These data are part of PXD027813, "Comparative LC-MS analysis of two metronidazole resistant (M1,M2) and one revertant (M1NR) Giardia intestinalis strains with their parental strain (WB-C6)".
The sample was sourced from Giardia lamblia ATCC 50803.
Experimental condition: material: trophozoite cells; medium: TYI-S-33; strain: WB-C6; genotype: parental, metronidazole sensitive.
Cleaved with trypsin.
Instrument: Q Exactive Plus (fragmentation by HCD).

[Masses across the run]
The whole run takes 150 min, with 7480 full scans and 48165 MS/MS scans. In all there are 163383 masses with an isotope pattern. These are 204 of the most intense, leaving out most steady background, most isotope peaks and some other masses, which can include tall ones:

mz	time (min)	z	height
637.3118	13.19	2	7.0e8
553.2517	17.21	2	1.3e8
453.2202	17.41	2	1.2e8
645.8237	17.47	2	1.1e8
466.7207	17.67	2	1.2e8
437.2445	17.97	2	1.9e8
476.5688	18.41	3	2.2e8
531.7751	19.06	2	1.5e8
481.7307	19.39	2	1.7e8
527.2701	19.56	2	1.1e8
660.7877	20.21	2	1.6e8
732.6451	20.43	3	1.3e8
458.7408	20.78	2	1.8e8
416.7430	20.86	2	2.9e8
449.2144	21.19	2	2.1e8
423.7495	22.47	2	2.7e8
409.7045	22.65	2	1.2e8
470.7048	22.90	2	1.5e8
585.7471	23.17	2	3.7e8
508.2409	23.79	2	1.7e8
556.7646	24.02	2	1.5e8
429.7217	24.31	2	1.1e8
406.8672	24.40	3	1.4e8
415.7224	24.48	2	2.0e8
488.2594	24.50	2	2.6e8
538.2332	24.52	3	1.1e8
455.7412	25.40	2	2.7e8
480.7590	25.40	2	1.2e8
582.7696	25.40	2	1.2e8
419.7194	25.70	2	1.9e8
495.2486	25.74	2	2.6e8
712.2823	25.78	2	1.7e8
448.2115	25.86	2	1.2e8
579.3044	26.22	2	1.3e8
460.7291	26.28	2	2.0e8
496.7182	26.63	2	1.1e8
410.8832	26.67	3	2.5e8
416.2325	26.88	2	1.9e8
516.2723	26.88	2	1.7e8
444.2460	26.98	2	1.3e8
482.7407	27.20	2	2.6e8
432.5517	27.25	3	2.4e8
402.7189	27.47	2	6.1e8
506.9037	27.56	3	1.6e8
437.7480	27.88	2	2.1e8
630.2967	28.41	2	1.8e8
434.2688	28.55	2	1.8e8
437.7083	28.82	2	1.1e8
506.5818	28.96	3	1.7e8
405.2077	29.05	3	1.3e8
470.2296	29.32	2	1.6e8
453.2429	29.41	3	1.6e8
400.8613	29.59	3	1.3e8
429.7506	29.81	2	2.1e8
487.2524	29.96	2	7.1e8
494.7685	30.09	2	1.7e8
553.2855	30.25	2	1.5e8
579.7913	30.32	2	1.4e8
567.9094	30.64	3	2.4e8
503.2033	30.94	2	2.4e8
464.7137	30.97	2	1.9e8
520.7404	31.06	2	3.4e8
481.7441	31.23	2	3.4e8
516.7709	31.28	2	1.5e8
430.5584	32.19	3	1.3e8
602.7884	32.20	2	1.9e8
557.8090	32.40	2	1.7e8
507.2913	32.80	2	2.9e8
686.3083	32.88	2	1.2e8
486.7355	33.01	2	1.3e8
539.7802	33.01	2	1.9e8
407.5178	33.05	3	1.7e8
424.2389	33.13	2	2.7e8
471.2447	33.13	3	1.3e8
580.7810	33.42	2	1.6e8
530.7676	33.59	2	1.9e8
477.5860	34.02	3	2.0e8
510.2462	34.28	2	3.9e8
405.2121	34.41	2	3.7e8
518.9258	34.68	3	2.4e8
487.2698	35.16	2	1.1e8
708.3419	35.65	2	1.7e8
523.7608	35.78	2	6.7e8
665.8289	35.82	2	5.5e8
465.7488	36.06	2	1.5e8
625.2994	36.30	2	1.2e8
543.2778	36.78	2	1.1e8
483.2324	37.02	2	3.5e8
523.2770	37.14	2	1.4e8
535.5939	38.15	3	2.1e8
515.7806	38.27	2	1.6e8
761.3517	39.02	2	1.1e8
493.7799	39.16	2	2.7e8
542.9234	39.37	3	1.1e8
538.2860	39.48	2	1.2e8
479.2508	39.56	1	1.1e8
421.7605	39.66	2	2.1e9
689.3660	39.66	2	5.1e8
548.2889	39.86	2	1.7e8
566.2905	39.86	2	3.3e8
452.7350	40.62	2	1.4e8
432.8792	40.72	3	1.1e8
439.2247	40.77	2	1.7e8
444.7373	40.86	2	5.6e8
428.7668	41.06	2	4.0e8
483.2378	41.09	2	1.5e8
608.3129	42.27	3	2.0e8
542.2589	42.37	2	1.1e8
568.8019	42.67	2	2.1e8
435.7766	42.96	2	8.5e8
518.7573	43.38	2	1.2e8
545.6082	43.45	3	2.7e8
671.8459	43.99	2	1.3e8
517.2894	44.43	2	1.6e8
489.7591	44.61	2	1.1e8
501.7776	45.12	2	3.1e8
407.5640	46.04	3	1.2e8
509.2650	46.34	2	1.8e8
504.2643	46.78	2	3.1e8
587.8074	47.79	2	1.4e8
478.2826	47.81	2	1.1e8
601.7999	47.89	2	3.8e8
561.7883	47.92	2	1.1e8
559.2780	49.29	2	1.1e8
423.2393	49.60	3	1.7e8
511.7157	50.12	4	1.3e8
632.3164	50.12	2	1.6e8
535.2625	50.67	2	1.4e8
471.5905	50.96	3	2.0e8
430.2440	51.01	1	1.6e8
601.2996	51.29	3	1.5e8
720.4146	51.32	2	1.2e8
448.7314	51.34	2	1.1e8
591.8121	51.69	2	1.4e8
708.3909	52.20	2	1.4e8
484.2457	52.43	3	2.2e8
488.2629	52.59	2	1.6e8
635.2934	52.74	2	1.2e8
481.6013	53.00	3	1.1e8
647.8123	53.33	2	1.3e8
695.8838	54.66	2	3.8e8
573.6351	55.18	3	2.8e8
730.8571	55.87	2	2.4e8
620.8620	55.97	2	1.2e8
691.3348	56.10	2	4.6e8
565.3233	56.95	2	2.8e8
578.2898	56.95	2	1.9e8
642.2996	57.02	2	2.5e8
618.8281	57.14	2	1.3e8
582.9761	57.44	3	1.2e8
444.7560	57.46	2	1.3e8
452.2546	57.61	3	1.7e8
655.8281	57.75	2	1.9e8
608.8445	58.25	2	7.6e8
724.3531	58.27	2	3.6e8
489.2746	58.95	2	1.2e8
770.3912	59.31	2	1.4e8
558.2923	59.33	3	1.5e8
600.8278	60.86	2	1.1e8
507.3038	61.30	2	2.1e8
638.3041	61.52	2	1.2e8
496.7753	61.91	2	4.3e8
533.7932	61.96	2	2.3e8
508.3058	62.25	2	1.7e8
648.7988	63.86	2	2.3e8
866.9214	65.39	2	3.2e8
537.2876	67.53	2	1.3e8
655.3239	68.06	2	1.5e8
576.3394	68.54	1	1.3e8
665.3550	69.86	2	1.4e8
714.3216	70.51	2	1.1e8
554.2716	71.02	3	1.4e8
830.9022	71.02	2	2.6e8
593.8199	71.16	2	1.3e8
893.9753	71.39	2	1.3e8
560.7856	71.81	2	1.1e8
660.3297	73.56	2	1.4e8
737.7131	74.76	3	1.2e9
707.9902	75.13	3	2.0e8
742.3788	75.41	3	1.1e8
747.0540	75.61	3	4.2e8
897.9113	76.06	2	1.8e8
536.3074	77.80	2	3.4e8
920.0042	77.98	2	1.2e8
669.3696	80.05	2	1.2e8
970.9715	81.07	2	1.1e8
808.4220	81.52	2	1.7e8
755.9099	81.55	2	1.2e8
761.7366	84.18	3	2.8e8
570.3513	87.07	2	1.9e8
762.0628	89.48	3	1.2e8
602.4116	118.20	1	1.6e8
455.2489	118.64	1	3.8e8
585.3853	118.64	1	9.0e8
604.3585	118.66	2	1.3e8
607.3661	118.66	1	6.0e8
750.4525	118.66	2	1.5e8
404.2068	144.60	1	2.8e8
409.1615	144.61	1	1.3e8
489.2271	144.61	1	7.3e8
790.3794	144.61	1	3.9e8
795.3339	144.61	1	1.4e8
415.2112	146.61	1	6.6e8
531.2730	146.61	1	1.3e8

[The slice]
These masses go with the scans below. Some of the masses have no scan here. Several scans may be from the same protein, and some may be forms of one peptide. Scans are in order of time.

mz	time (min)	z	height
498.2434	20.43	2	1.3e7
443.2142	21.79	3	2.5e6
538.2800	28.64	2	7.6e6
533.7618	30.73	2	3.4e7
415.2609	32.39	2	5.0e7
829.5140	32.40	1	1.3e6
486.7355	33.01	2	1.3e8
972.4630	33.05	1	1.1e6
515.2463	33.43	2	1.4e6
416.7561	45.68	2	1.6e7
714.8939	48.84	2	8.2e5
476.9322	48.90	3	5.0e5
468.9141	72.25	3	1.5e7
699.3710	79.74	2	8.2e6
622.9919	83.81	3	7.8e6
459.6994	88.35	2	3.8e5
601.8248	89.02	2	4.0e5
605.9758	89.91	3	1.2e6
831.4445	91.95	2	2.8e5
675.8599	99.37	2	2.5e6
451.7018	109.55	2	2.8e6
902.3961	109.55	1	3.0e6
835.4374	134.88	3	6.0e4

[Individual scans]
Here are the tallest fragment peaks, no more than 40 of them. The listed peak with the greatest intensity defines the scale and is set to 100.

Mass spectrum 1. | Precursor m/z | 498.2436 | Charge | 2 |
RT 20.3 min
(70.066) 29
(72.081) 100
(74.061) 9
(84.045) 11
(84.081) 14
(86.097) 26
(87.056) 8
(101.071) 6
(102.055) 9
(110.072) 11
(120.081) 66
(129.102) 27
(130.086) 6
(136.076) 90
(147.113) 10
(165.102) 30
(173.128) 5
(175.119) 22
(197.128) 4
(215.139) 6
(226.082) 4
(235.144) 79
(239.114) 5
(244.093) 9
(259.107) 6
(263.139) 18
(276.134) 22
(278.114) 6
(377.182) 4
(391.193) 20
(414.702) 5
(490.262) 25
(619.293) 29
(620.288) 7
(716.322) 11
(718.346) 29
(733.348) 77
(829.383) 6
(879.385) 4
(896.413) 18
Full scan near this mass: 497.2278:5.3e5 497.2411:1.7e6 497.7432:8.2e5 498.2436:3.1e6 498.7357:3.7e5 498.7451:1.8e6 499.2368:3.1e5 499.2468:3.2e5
Matched peaks: [(175.119, "y1 +R"), (391.193, "y3 +SE"), (490.262, "y4 +V"), (733.348, "y6 +NE"), (896.413, "y7 +Y"), (263.139, "b2 +VY"), (377.182, "b3 +N"), (716.322, "y6-NH3"), (879.385, "y7-NH3"), (235.144, "a2"), (226.082, "internal-NE-H2O"), (244.093, "internal-NE"), (278.114, "internal-YN"), (72.081, "imm. V"), (84.045, "imm. E-H2O"), (87.056, "imm. N"), (102.055, "imm. E"), (136.076, "imm. Y")]
Possible identities:
  VYNEVSER	0.99
From: 40S ribosomal protein S7 (GL50803_0014329, A8BT38)

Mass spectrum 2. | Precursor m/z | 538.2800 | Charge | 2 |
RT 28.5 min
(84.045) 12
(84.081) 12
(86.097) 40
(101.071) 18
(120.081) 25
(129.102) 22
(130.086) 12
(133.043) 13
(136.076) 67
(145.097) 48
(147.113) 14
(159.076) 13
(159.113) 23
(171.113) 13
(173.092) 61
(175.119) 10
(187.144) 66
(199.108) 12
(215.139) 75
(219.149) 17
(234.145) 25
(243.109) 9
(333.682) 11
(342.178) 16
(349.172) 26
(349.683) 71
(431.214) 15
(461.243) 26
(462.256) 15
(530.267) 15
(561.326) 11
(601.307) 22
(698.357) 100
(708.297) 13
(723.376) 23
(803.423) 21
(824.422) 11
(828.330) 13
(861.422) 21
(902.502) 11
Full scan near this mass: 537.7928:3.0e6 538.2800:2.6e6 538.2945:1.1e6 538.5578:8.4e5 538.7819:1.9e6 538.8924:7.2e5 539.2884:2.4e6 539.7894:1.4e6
Matched peaks: [(175.119, "y1 +R"), (530.267, "y5"), (601.307, "y6 +A"), (698.357, "y7 +P"), (349.683, "y7++"), (861.422, "y8 +Y"), (431.214, "y8++"), (215.139, "b2 +TL"), (187.144, "a2"), (86.097, "imm. L/I"), (136.076, "imm. Y")]
Possible identities:
  TLYPAGSNPR	0.99
From: 40S ribosomal protein S7 (GL50803_0014329, A8BT38)

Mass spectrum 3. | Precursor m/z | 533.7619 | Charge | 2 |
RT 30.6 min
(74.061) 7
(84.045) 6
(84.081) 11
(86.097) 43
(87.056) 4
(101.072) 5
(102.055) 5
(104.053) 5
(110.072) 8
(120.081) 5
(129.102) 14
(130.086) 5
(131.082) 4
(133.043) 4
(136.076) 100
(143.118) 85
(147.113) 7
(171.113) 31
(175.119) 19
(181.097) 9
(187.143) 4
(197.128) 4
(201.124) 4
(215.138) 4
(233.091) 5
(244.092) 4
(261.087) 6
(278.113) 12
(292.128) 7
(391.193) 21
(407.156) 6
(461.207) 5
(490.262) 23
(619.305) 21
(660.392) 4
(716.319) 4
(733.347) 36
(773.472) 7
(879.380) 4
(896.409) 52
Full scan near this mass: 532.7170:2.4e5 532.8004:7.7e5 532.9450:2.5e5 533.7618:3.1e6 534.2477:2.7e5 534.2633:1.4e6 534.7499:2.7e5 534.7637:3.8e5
Compared with scan 1, this peptide measures about 71.04 Da heavier. Shared peaks include scan 1's y1, y3, y4, y6 and y7.
Matched peaks: [(175.119, "y1 +R"), (391.193, "y3 +SE"), (490.262, "y4 +V"), (619.305, "y5 +E"), (733.347, "y6 +N"), (896.409, "y7 +Y"), (171.113, "b2 +AV"), (716.319, "y6-NH3"), (879.380, "y7-NH3"), (143.118, "a2"), (244.092, "internal-NE"), (278.113, "internal-YN"), (407.156, "internal-YNE"), (84.045, "imm. E-H2O"), (87.056, "imm. N"), (102.055, "imm. E"), (136.076, "imm. Y")]
Possible identities:
  AVYNEVSER	0.99
From: 40S ribosomal protein S7 (GL50803_0014329, A8BT38)

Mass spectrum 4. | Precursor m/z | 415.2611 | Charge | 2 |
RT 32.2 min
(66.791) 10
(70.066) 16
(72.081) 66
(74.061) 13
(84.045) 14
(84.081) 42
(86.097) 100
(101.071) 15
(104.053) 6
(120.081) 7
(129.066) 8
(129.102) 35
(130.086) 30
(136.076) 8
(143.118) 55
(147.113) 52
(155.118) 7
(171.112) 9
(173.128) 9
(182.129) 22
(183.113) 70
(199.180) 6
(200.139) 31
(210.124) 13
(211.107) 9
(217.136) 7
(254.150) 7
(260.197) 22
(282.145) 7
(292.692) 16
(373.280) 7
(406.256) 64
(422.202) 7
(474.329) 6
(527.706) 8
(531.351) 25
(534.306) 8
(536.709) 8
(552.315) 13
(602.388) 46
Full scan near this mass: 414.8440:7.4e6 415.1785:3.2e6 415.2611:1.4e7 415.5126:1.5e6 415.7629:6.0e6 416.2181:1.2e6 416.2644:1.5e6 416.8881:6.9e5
Matched peaks: [(147.113, "y1 +K"), (260.197, "y2 +L"), (373.280, "y3 +L"), (474.329, "y4 +T"), (531.351, "y5 +G"), (602.388, "y6 +A"), (129.102, "y1-H2O"), (130.086, "y1-NH3"), (292.692, "y6-H2O++"), (210.124, "b2-H2O"), (211.107, "b2-NH3"), (282.145, "b3-NH3"), (552.315, "b6-H2O"), (101.071, "a1"), (200.139, "a2"), (406.256, "p-H2O++"), (129.066, "internal-AG"), (143.118, "internal-VA-CO"), (171.112, "internal-VA"), (72.081, "imm. V"), (74.061, "imm. T"), (84.045, "imm. Q-NH3"), (84.081, "imm. K-NH3"), (86.097, "imm. L/I")]
Possible identities:
  QVAGTLLK	0.99
From: 40S ribosomal protein S7 (GL50803_0014329, A8BT38)

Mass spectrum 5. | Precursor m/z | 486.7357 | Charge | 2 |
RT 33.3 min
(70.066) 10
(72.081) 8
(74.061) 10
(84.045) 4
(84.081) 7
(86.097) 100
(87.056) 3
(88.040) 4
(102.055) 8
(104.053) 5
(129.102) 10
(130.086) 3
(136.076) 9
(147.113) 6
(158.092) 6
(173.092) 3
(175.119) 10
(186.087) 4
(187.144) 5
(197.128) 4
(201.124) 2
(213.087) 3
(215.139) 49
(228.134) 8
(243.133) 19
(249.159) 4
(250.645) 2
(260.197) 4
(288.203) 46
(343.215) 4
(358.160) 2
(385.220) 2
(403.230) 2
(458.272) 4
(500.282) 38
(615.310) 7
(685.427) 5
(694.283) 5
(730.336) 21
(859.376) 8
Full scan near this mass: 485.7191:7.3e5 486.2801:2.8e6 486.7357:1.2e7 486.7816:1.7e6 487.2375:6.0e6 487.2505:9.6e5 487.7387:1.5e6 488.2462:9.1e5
Matched peaks: [(175.119, "y1 +R"), (288.203, "y2 +L"), (403.230, "y3 +D"), (500.282, "y4 +P"), (250.645, "y4++"), (615.310, "y5 +D"), (730.336, "y6 +D"), (859.376, "y7 +E"), (243.133, "b2 +LE"), (358.160, "b3 +D"), (158.092, "y1-NH3"), (385.220, "y3-H2O"), (215.139, "a2"), (213.087, "internal-DP"), (70.066, "imm. P"), (84.045, "imm. E-H2O"), (86.097, "imm. L/I"), (88.040, "imm. D"), (102.055, "imm. E")]
Possible identities:
  LEDDPDLR	0.99
From: 40S ribosomal protein S7 (GL50803_0014329, A8BT38)

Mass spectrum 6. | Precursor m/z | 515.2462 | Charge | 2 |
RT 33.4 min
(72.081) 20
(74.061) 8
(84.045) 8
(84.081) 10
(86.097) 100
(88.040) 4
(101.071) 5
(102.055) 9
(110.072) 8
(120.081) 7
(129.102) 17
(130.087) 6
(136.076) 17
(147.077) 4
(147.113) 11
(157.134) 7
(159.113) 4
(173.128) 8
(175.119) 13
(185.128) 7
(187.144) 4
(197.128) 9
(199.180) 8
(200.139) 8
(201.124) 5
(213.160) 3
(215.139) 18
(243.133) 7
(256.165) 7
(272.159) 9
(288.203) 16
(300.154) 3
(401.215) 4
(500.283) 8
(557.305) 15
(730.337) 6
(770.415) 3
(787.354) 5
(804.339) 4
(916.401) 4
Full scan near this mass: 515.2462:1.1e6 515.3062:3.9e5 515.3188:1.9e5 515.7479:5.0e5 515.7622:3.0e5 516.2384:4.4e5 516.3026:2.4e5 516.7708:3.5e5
Matched peaks: [(175.119, "y1 +R"), (288.203, "y2 +L"), (557.305, "y4 +PD(cam)"), (787.354, "y6 +DD"), (916.401, "y7 +E"), (243.133, "b2 +LE"), (215.139, "a2"), (84.045, "imm. E-H2O"), (86.097, "imm. L/I"), (88.040, "imm. D"), (102.055, "imm. E")]
Possible identities:
  LEDDPD(cam)LR	0.45
  LEDD(cam)PDLR	0.10
  LED(cam)DPDLR	0.10
  another sequence or form	0.35
The peaks do not settle the modification site.
From: 40S ribosomal protein S7 (GL50803_0014329, A8BT38), if the peptide is right

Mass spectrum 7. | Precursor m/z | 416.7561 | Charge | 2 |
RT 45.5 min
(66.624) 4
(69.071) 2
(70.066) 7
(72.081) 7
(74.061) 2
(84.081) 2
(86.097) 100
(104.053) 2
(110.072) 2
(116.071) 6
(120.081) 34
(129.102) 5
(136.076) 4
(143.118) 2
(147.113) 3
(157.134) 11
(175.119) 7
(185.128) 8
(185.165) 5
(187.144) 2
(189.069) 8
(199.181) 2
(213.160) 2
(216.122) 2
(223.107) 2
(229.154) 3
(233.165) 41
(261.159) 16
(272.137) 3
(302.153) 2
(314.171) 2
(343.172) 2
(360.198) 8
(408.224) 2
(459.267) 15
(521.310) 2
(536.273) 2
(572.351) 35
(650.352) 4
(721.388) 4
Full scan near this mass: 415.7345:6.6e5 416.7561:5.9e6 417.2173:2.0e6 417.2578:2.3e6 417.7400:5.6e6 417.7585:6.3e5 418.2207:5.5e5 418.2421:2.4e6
Matched peaks: [(175.119, "y1 +R"), (360.198, "y3 +AN"), (459.267, "y4 +V"), (572.351, "y5 +I"), (261.159, "b2 +FI"), (272.137, "y2-NH3"), (343.172, "y3-NH3"), (233.165, "a2"), (185.165, "internal-IV-CO"), (213.160, "internal-IV"), (72.081, "imm. V"), (86.097, "imm. L/I"), (120.081, "imm. F")]
Possible identities:
  FIIVANR	0.98
From: 40S ribosomal protein S7 (GL50803_0014329, A8BT38)
Likely co-fragmented peptide: IAELFNK [z=2] - y1 147.113, b2 185.128, b3 314.171, y3 408.224, y4 521.310, y5 650.352, y6 721.388

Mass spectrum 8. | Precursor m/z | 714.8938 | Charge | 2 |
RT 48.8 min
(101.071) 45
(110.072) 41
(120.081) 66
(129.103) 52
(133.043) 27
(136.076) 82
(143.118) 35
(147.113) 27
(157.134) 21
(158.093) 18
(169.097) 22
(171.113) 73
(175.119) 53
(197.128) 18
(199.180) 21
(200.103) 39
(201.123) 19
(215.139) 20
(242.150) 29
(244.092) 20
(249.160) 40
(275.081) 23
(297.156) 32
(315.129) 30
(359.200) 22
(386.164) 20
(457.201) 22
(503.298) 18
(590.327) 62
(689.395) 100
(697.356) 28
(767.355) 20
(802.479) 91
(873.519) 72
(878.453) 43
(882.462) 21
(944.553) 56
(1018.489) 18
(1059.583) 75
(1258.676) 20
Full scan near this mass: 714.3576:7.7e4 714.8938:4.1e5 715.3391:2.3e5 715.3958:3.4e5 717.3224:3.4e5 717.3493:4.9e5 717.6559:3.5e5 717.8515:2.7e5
Matched peaks: [(175.119, "y1 +R"), (503.298, "y4 +TVQ"), (590.327, "y5 +S"), (689.395, "y6 +V"), (802.479, "y7 +I"), (873.519, "y8 +A"), (944.553, "y9 +A"), (1059.583, "y10 +D"), (1258.676, "y12 +AQ"), (171.113, "b2 +VA"), (242.150, "b3 +A"), (158.093, "y1-NH3"), (143.118, "a2"), (200.103, "internal-AQ"), (201.123, "internal-TV"), (244.092, "internal-QD"), (315.129, "internal-AQD"), (386.164, "internal-AAQD"), (101.071, "imm. Q")]
Possible identities:
  VAAQDAAIVSTVQR	0.99
From: IAD-1alpha dynein heavy chain (GL50803_00100906, A8BUK9)

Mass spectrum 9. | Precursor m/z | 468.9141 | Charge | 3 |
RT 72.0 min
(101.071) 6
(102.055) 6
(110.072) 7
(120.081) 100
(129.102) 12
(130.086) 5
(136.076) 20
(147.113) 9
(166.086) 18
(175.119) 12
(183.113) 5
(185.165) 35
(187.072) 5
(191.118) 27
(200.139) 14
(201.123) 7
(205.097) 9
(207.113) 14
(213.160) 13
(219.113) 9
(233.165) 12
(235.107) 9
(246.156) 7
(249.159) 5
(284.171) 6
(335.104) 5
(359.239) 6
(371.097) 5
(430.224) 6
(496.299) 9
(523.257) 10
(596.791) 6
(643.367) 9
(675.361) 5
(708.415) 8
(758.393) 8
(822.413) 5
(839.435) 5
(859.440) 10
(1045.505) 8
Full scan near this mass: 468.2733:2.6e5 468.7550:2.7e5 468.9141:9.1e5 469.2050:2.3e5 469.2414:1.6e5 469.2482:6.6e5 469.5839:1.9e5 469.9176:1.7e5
Matched peaks: [(175.119, "y1 +R"), (246.156, "y2 +A"), (359.239, "y3 +L"), (496.299, "y4 +H"), (643.367, "y5 +F"), (758.393, "y6 +D"), (859.440, "y7 +T"), (430.224, "y7++"), (1045.505, "y9 +GE"), (523.257, "y9++"), (596.791, "y10++ +F"), (213.160, "b2 +VL"), (185.165, "a2"), (187.072, "internal-GE"), (205.097, "internal-FG"), (102.055, "imm. E"), (110.072, "imm. H"), (120.081, "imm. F")]
Possible identities:
  VLFGETDFHLAR	0.99
From: IAD-1alpha dynein heavy chain (GL50803_00100906, A8BUK9)

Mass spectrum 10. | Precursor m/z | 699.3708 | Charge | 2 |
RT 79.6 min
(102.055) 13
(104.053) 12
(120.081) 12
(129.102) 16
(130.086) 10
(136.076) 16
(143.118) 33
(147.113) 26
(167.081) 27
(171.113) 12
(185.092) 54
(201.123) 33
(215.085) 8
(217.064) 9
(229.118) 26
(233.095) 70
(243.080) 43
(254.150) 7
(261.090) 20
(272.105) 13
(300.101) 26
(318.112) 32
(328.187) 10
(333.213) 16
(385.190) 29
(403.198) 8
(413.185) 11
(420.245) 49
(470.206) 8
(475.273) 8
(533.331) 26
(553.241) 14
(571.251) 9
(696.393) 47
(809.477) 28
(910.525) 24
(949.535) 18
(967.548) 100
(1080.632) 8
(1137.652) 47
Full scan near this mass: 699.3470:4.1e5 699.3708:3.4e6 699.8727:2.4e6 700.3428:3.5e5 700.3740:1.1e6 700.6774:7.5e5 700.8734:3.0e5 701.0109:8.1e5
Matched peaks: [(147.113, "y1 +K"), (333.213, "y3 +SV"), (420.245, "y4 +S"), (533.331, "y5 +I"), (696.393, "y6 +Y"), (809.477, "y7 +L"), (910.525, "y8 +T"), (967.548, "y9 +G"), (1080.632, "y10 +L"), (1137.652, "y11 +G"), (261.090, "b2 +EM"), (318.112, "b3 +G"), (129.102, "y1-H2O"), (130.086, "y1-NH3"), (949.535, "y9-H2O"), (475.273, "y9-H2O++"), (243.080, "b2-H2O"), (300.101, "b3-H2O"), (413.185, "b4-H2O"), (470.206, "b5-H2O"), (571.251, "b6-H2O"), (102.055, "a1"), (233.095, "a2"), (143.118, "internal-GL-CO"), (171.113, "internal-GL"), (201.123, "internal-IS"), (104.053, "imm. M"), (136.076, "imm. Y")]
Possible identities:
  EMGLGTLYISSVK	0.99
From: 40S ribosomal protein S7 (GL50803_0014329, A8BT38)

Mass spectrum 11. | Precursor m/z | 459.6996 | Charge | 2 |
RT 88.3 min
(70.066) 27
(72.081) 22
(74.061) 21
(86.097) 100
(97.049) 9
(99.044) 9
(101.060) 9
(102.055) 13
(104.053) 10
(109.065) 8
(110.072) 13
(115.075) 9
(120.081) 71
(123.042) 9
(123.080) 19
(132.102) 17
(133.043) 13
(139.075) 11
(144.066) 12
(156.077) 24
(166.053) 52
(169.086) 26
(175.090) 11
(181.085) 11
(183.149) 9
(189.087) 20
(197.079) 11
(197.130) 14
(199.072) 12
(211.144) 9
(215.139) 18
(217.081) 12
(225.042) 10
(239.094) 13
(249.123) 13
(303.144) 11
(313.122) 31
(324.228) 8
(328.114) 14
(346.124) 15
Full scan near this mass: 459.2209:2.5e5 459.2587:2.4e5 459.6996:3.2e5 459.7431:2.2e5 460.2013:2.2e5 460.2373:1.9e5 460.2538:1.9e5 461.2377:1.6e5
Matched peaks: [(166.053, "y1 +M(ox)"), (313.122, "y2 +F"), (217.081, "b2 +DT"), (346.124, "b3 +E"), (249.123, "y2-CH4SO"), (199.072, "b2-H2O"), (328.114, "b3-H2O"), (189.087, "a2"), (74.061, "imm. T"), (86.097, "imm. L/I"), (102.055, "imm. E"), (104.053, "imm. M"), (120.081, "imm. F")]
Possible identities:
  DTEFIFM(ox)	0.95
From: 40S ribosomal protein S7 (GL50803_0014329, A8BT38)

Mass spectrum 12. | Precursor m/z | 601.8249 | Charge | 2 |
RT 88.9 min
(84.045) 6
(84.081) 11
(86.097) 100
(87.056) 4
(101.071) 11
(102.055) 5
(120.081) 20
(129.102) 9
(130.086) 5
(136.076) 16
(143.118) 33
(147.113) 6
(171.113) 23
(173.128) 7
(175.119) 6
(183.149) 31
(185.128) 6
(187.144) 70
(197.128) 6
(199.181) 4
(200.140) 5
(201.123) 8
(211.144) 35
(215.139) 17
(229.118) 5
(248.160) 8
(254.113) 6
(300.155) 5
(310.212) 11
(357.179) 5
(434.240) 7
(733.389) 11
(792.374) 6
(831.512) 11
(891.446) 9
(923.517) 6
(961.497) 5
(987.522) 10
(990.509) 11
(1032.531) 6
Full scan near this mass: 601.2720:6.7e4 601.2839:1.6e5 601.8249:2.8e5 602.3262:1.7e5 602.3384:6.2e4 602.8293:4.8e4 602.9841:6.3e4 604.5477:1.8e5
Matched peaks: [(147.113, "y1 +K"), (248.160, "y2 +T"), (434.240, "y3 +W"), (733.389, "y6 +AEV"), (961.497, "y8 +DI"), (1032.531, "y9 +A"), (171.113, "b2 +GL"), (357.179, "b4 +AD"), (129.102, "y1-H2O"), (130.086, "y1-NH3"), (143.118, "a2"), (300.155, "internal-LAD"), (84.045, "imm. E-H2O"), (84.081, "imm. K-NH3"), (86.097, "imm. L/I"), (102.055, "imm. E")]
Possible identities:
  GLADIAEVWTK	0.99
From: IAD-1alpha dynein heavy chain (GL50803_00100906, A8BUK9)

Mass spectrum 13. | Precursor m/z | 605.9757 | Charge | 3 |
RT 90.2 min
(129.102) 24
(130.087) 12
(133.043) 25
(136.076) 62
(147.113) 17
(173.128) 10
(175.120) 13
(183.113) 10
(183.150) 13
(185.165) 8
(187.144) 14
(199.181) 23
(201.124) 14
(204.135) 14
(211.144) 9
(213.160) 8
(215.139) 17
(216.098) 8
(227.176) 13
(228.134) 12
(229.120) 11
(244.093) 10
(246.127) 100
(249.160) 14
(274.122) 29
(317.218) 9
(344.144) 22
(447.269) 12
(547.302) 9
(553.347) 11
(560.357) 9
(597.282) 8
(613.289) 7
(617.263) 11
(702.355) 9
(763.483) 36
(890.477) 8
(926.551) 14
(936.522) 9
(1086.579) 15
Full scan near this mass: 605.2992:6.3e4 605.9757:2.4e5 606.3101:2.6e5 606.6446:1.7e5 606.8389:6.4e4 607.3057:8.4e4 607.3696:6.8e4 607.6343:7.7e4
Matched peaks: [(147.113, "y1 +K"), (204.135, "y2 +G"), (317.218, "y3 +I"), (553.347, "y5 +HV"), (763.483, "y7 +PI"), (926.551, "y8 +Y"), (1086.579, "y9 +C(cam)"), (274.122, "b2 +C(cam)I"), (617.263, "b5 +LDD"), (129.102, "y1-H2O"), (130.087, "y1-NH3"), (133.043, "a1"), (246.127, "a2"), (183.150, "internal-PI-CO"), (185.165, "internal-VI-CO"), (199.181, "internal-IL-CO"), (201.124, "internal-LD-CO"), (211.144, "internal-PI"), (213.160, "internal-VI"), (227.176, "internal-IL"), (229.120, "internal-LD"), (344.144, "internal-LDD"), (447.269, "internal-PIHV"), (560.357, "internal-PIHVI"), (136.076, "imm. Y")]
Possible identities:
  C(cam)ILDDIC(cam)YPIHVIGK	0.99
From: 40S ribosomal protein S7 (GL50803_0014329, A8BT38)

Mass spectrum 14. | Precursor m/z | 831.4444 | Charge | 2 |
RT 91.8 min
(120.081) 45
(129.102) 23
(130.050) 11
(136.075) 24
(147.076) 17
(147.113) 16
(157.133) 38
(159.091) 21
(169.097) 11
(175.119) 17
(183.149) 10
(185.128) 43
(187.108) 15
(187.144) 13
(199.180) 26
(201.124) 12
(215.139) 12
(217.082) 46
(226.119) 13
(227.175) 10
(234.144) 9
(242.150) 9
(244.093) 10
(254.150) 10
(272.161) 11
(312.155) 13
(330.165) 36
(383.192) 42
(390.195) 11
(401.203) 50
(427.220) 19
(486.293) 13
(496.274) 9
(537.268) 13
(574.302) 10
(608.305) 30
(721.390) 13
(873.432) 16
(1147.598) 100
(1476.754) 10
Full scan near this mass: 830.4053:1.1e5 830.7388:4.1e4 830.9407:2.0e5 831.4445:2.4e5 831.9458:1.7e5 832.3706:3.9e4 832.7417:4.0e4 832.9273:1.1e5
Matched peaks: [(147.113, "y1 +K"), (390.195, "y3 +DQ"), (537.268, "y4 +F"), (608.305, "y5 +A"), (721.390, "y6 +I"), (1147.598, "y10"), (574.302, "y10++"), (1476.754, "y13 +SEL"), (185.128, "b2 +AI"), (272.161, "b3 +S"), (401.203, "b4 +E"), (129.102, "y1-H2O"), (254.150, "b3-H2O"), (383.192, "b4-H2O"), (496.274, "b5-H2O"), (157.133, "a2"), (199.180, "internal-LI-CO"), (201.124, "internal-IS"), (217.082, "internal-SE"), (227.175, "internal-LI"), (244.093, "internal-DQ"), (312.155, "internal-ISE-H2O"), (330.165, "internal-ISE"), (427.220, "internal-SELP"), (120.081, "imm. F")]
Possible identities:
  AISELPSELIAFDQK as its M+1 isotope	0.99
From: IAD-1alpha dynein heavy chain (GL50803_00100906, A8BUK9)

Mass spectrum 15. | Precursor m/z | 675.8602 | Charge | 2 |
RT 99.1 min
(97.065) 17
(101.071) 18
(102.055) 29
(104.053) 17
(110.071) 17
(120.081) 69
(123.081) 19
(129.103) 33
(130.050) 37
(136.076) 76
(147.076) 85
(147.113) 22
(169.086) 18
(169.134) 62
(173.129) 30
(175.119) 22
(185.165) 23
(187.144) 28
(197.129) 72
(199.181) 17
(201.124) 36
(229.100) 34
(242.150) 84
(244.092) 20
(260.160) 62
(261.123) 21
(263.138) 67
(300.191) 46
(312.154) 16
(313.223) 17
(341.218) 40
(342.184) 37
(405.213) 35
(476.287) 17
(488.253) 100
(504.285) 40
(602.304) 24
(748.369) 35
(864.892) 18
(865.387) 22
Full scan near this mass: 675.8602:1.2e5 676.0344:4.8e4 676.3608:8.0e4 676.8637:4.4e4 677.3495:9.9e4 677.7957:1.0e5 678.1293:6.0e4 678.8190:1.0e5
Matched peaks: [(147.076, "y1 +Q"), (260.160, "y2 +L"), (488.253, "y4 +PM"), (748.369, "y6 +PY"), (242.150, "b3 +AAV"), (341.218, "b4 +V"), (504.285, "b5 +Y"), (130.050, "y1-NH3"), (313.223, "a4"), (476.287, "a5"), (342.184, "internal-PML"), (602.304, "internal-PYPML"), (101.071, "imm. Q"), (104.053, "imm. M"), (136.076, "imm. Y")]
Possible identities:
  AAVVYVPYPMLQ	0.99
From: 40S ribosomal protein S7 (GL50803_0014329, A8BT38)

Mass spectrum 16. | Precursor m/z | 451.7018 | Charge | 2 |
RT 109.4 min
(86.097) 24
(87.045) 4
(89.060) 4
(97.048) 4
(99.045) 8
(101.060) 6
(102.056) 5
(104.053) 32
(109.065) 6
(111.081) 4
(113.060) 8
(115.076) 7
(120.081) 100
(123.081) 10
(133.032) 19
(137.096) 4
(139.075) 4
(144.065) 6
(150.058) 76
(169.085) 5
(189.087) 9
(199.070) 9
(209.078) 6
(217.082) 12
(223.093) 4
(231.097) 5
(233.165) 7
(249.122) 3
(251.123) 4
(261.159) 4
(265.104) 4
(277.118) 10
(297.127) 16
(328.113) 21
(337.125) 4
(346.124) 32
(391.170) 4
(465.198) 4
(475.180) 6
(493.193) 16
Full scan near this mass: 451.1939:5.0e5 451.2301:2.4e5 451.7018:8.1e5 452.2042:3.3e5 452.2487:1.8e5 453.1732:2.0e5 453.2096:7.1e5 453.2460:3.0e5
Relative to scan 11, the neutral mass is about 16.00 Da lighter. Shared peaks include that scan's b2 and b3. Shifted by that mass: scan 11's y1 to 150.058, y2 to 297.127.
Matched peaks: [(150.058, "y1 +M"), (297.127, "y2 +F"), (217.082, "b2 +DT"), (346.124, "b3 +E"), (493.193, "b4 +F"), (199.070, "b2-H2O"), (328.113, "b3-H2O"), (475.180, "b4-H2O"), (189.087, "a2"), (465.198, "a4"), (231.097, "internal-TE"), (233.165, "internal-FI-CO"), (249.122, "internal-EF-CO"), (261.159, "internal-FI"), (277.118, "internal-EF"), (86.097, "imm. L/I"), (102.056, "imm. E"), (104.053, "imm. M"), (120.081, "imm. F")]
Possible identities:
  DTEFIFM	0.98
From: 40S ribosomal protein S7 (GL50803_0014329, A8BT38)

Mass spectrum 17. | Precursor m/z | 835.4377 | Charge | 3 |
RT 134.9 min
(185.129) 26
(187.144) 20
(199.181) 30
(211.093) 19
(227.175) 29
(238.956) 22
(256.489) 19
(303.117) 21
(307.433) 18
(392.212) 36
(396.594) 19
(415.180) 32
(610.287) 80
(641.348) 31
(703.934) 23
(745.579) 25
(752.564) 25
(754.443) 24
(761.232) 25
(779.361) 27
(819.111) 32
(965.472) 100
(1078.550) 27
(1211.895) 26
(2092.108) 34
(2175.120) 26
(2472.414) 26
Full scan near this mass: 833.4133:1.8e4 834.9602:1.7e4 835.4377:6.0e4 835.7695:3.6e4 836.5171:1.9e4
Matched peaks: [(392.212, "y4"), (610.287, "y6 +SM"), (965.472, "y9 +NLQ"), (1078.550, "y10 +L"), (185.129, "b2 +AL"), (415.180, "b4 +DD"), (641.348, "b6 +IL"), (754.443, "b7 +L"), (199.181, "internal-IL-CO"), (227.175, "internal-IL")]
Possible identities:
  ALDDILLIIEDNSLNLQSMSASK as its M+1 isotope	0.90
From: IAD-1alpha dynein heavy chain (GL50803_00100906, A8BUK9)

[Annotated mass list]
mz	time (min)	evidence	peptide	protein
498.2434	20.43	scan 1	VYNEVSER	40S ribosomal protein S7 (A8BT38)
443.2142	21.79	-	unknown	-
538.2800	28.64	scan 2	TLYPAGSNPR	40S ribosomal protein S7 (A8BT38)
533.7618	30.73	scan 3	AVYNEVSER	40S ribosomal protein S7 (A8BT38)
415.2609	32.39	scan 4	QVAGTLLK	40S ribosomal protein S7 (A8BT38)
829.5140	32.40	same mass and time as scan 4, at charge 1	QVAGTLLK	40S ribosomal protein S7 (A8BT38)
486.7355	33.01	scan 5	LEDDPDLR	40S ribosomal protein S7 (A8BT38)
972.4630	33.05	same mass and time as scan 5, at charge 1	LEDDPDLR	40S ribosomal protein S7 (A8BT38)
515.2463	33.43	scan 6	LEDDPD(cam)LR (only a guess)	40S ribosomal protein S7 (A8BT38), if the peptide is right
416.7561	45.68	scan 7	FIIVANR	40S ribosomal protein S7 (A8BT38)
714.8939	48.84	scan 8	VAAQDAAIVSTVQR	IAD-1alpha dynein heavy chain (A8BUK9)
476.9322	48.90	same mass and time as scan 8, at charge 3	VAAQDAAIVSTVQR	IAD-1alpha dynein heavy chain (A8BUK9)
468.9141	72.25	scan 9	VLFGETDFHLAR	IAD-1alpha dynein heavy chain (A8BUK9)
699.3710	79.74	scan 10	EMGLGTLYISSVK	40S ribosomal protein S7 (A8BT38)
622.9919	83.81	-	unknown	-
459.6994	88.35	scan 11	DTEFIFM(ox)	40S ribosomal protein S7 (A8BT38)
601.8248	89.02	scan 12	GLADIAEVWTK	IAD-1alpha dynein heavy chain (A8BUK9)
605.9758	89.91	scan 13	C(cam)ILDDIC(cam)YPIHVIGK	40S ribosomal protein S7 (A8BT38)
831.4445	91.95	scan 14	AISELPSELIAFDQK as its M+1 isotope	IAD-1alpha dynein heavy chain (A8BUK9)
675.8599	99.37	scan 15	AAVVYVPYPMLQ	40S ribosomal protein S7 (A8BT38)
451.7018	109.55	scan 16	DTEFIFM	40S ribosomal protein S7 (A8BT38)
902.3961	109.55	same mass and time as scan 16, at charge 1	DTEFIFM	40S ribosomal protein S7 (A8BT38)
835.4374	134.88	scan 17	ALDDILLIIEDNSLNLQSMSASK as its M+1 isotope	IAD-1alpha dynein heavy chain (A8BUK9)

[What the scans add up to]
- Scans 1, 2, 3, 4, 5, 7, 10, 11, 13, 15 and 16: 10 peptides of 40S ribosomal protein S7 (GL50803_0014329, A8BT38). These scans cover residues 22-50, 60-71, 93-99, 128-142, 144-153, 161-169 and 184-190 of its 190 residues. Scan 6 may belong here too.
- Scans 8, 9, 12, 14 and 17: 5 peptides of IAD-1alpha dynein heavy chain (GL50803_00100906, A8BUK9). These scans cover residues 188-201, 471-482, 520-534, 2012-2022 and 2044-2066 of its 5550 residues.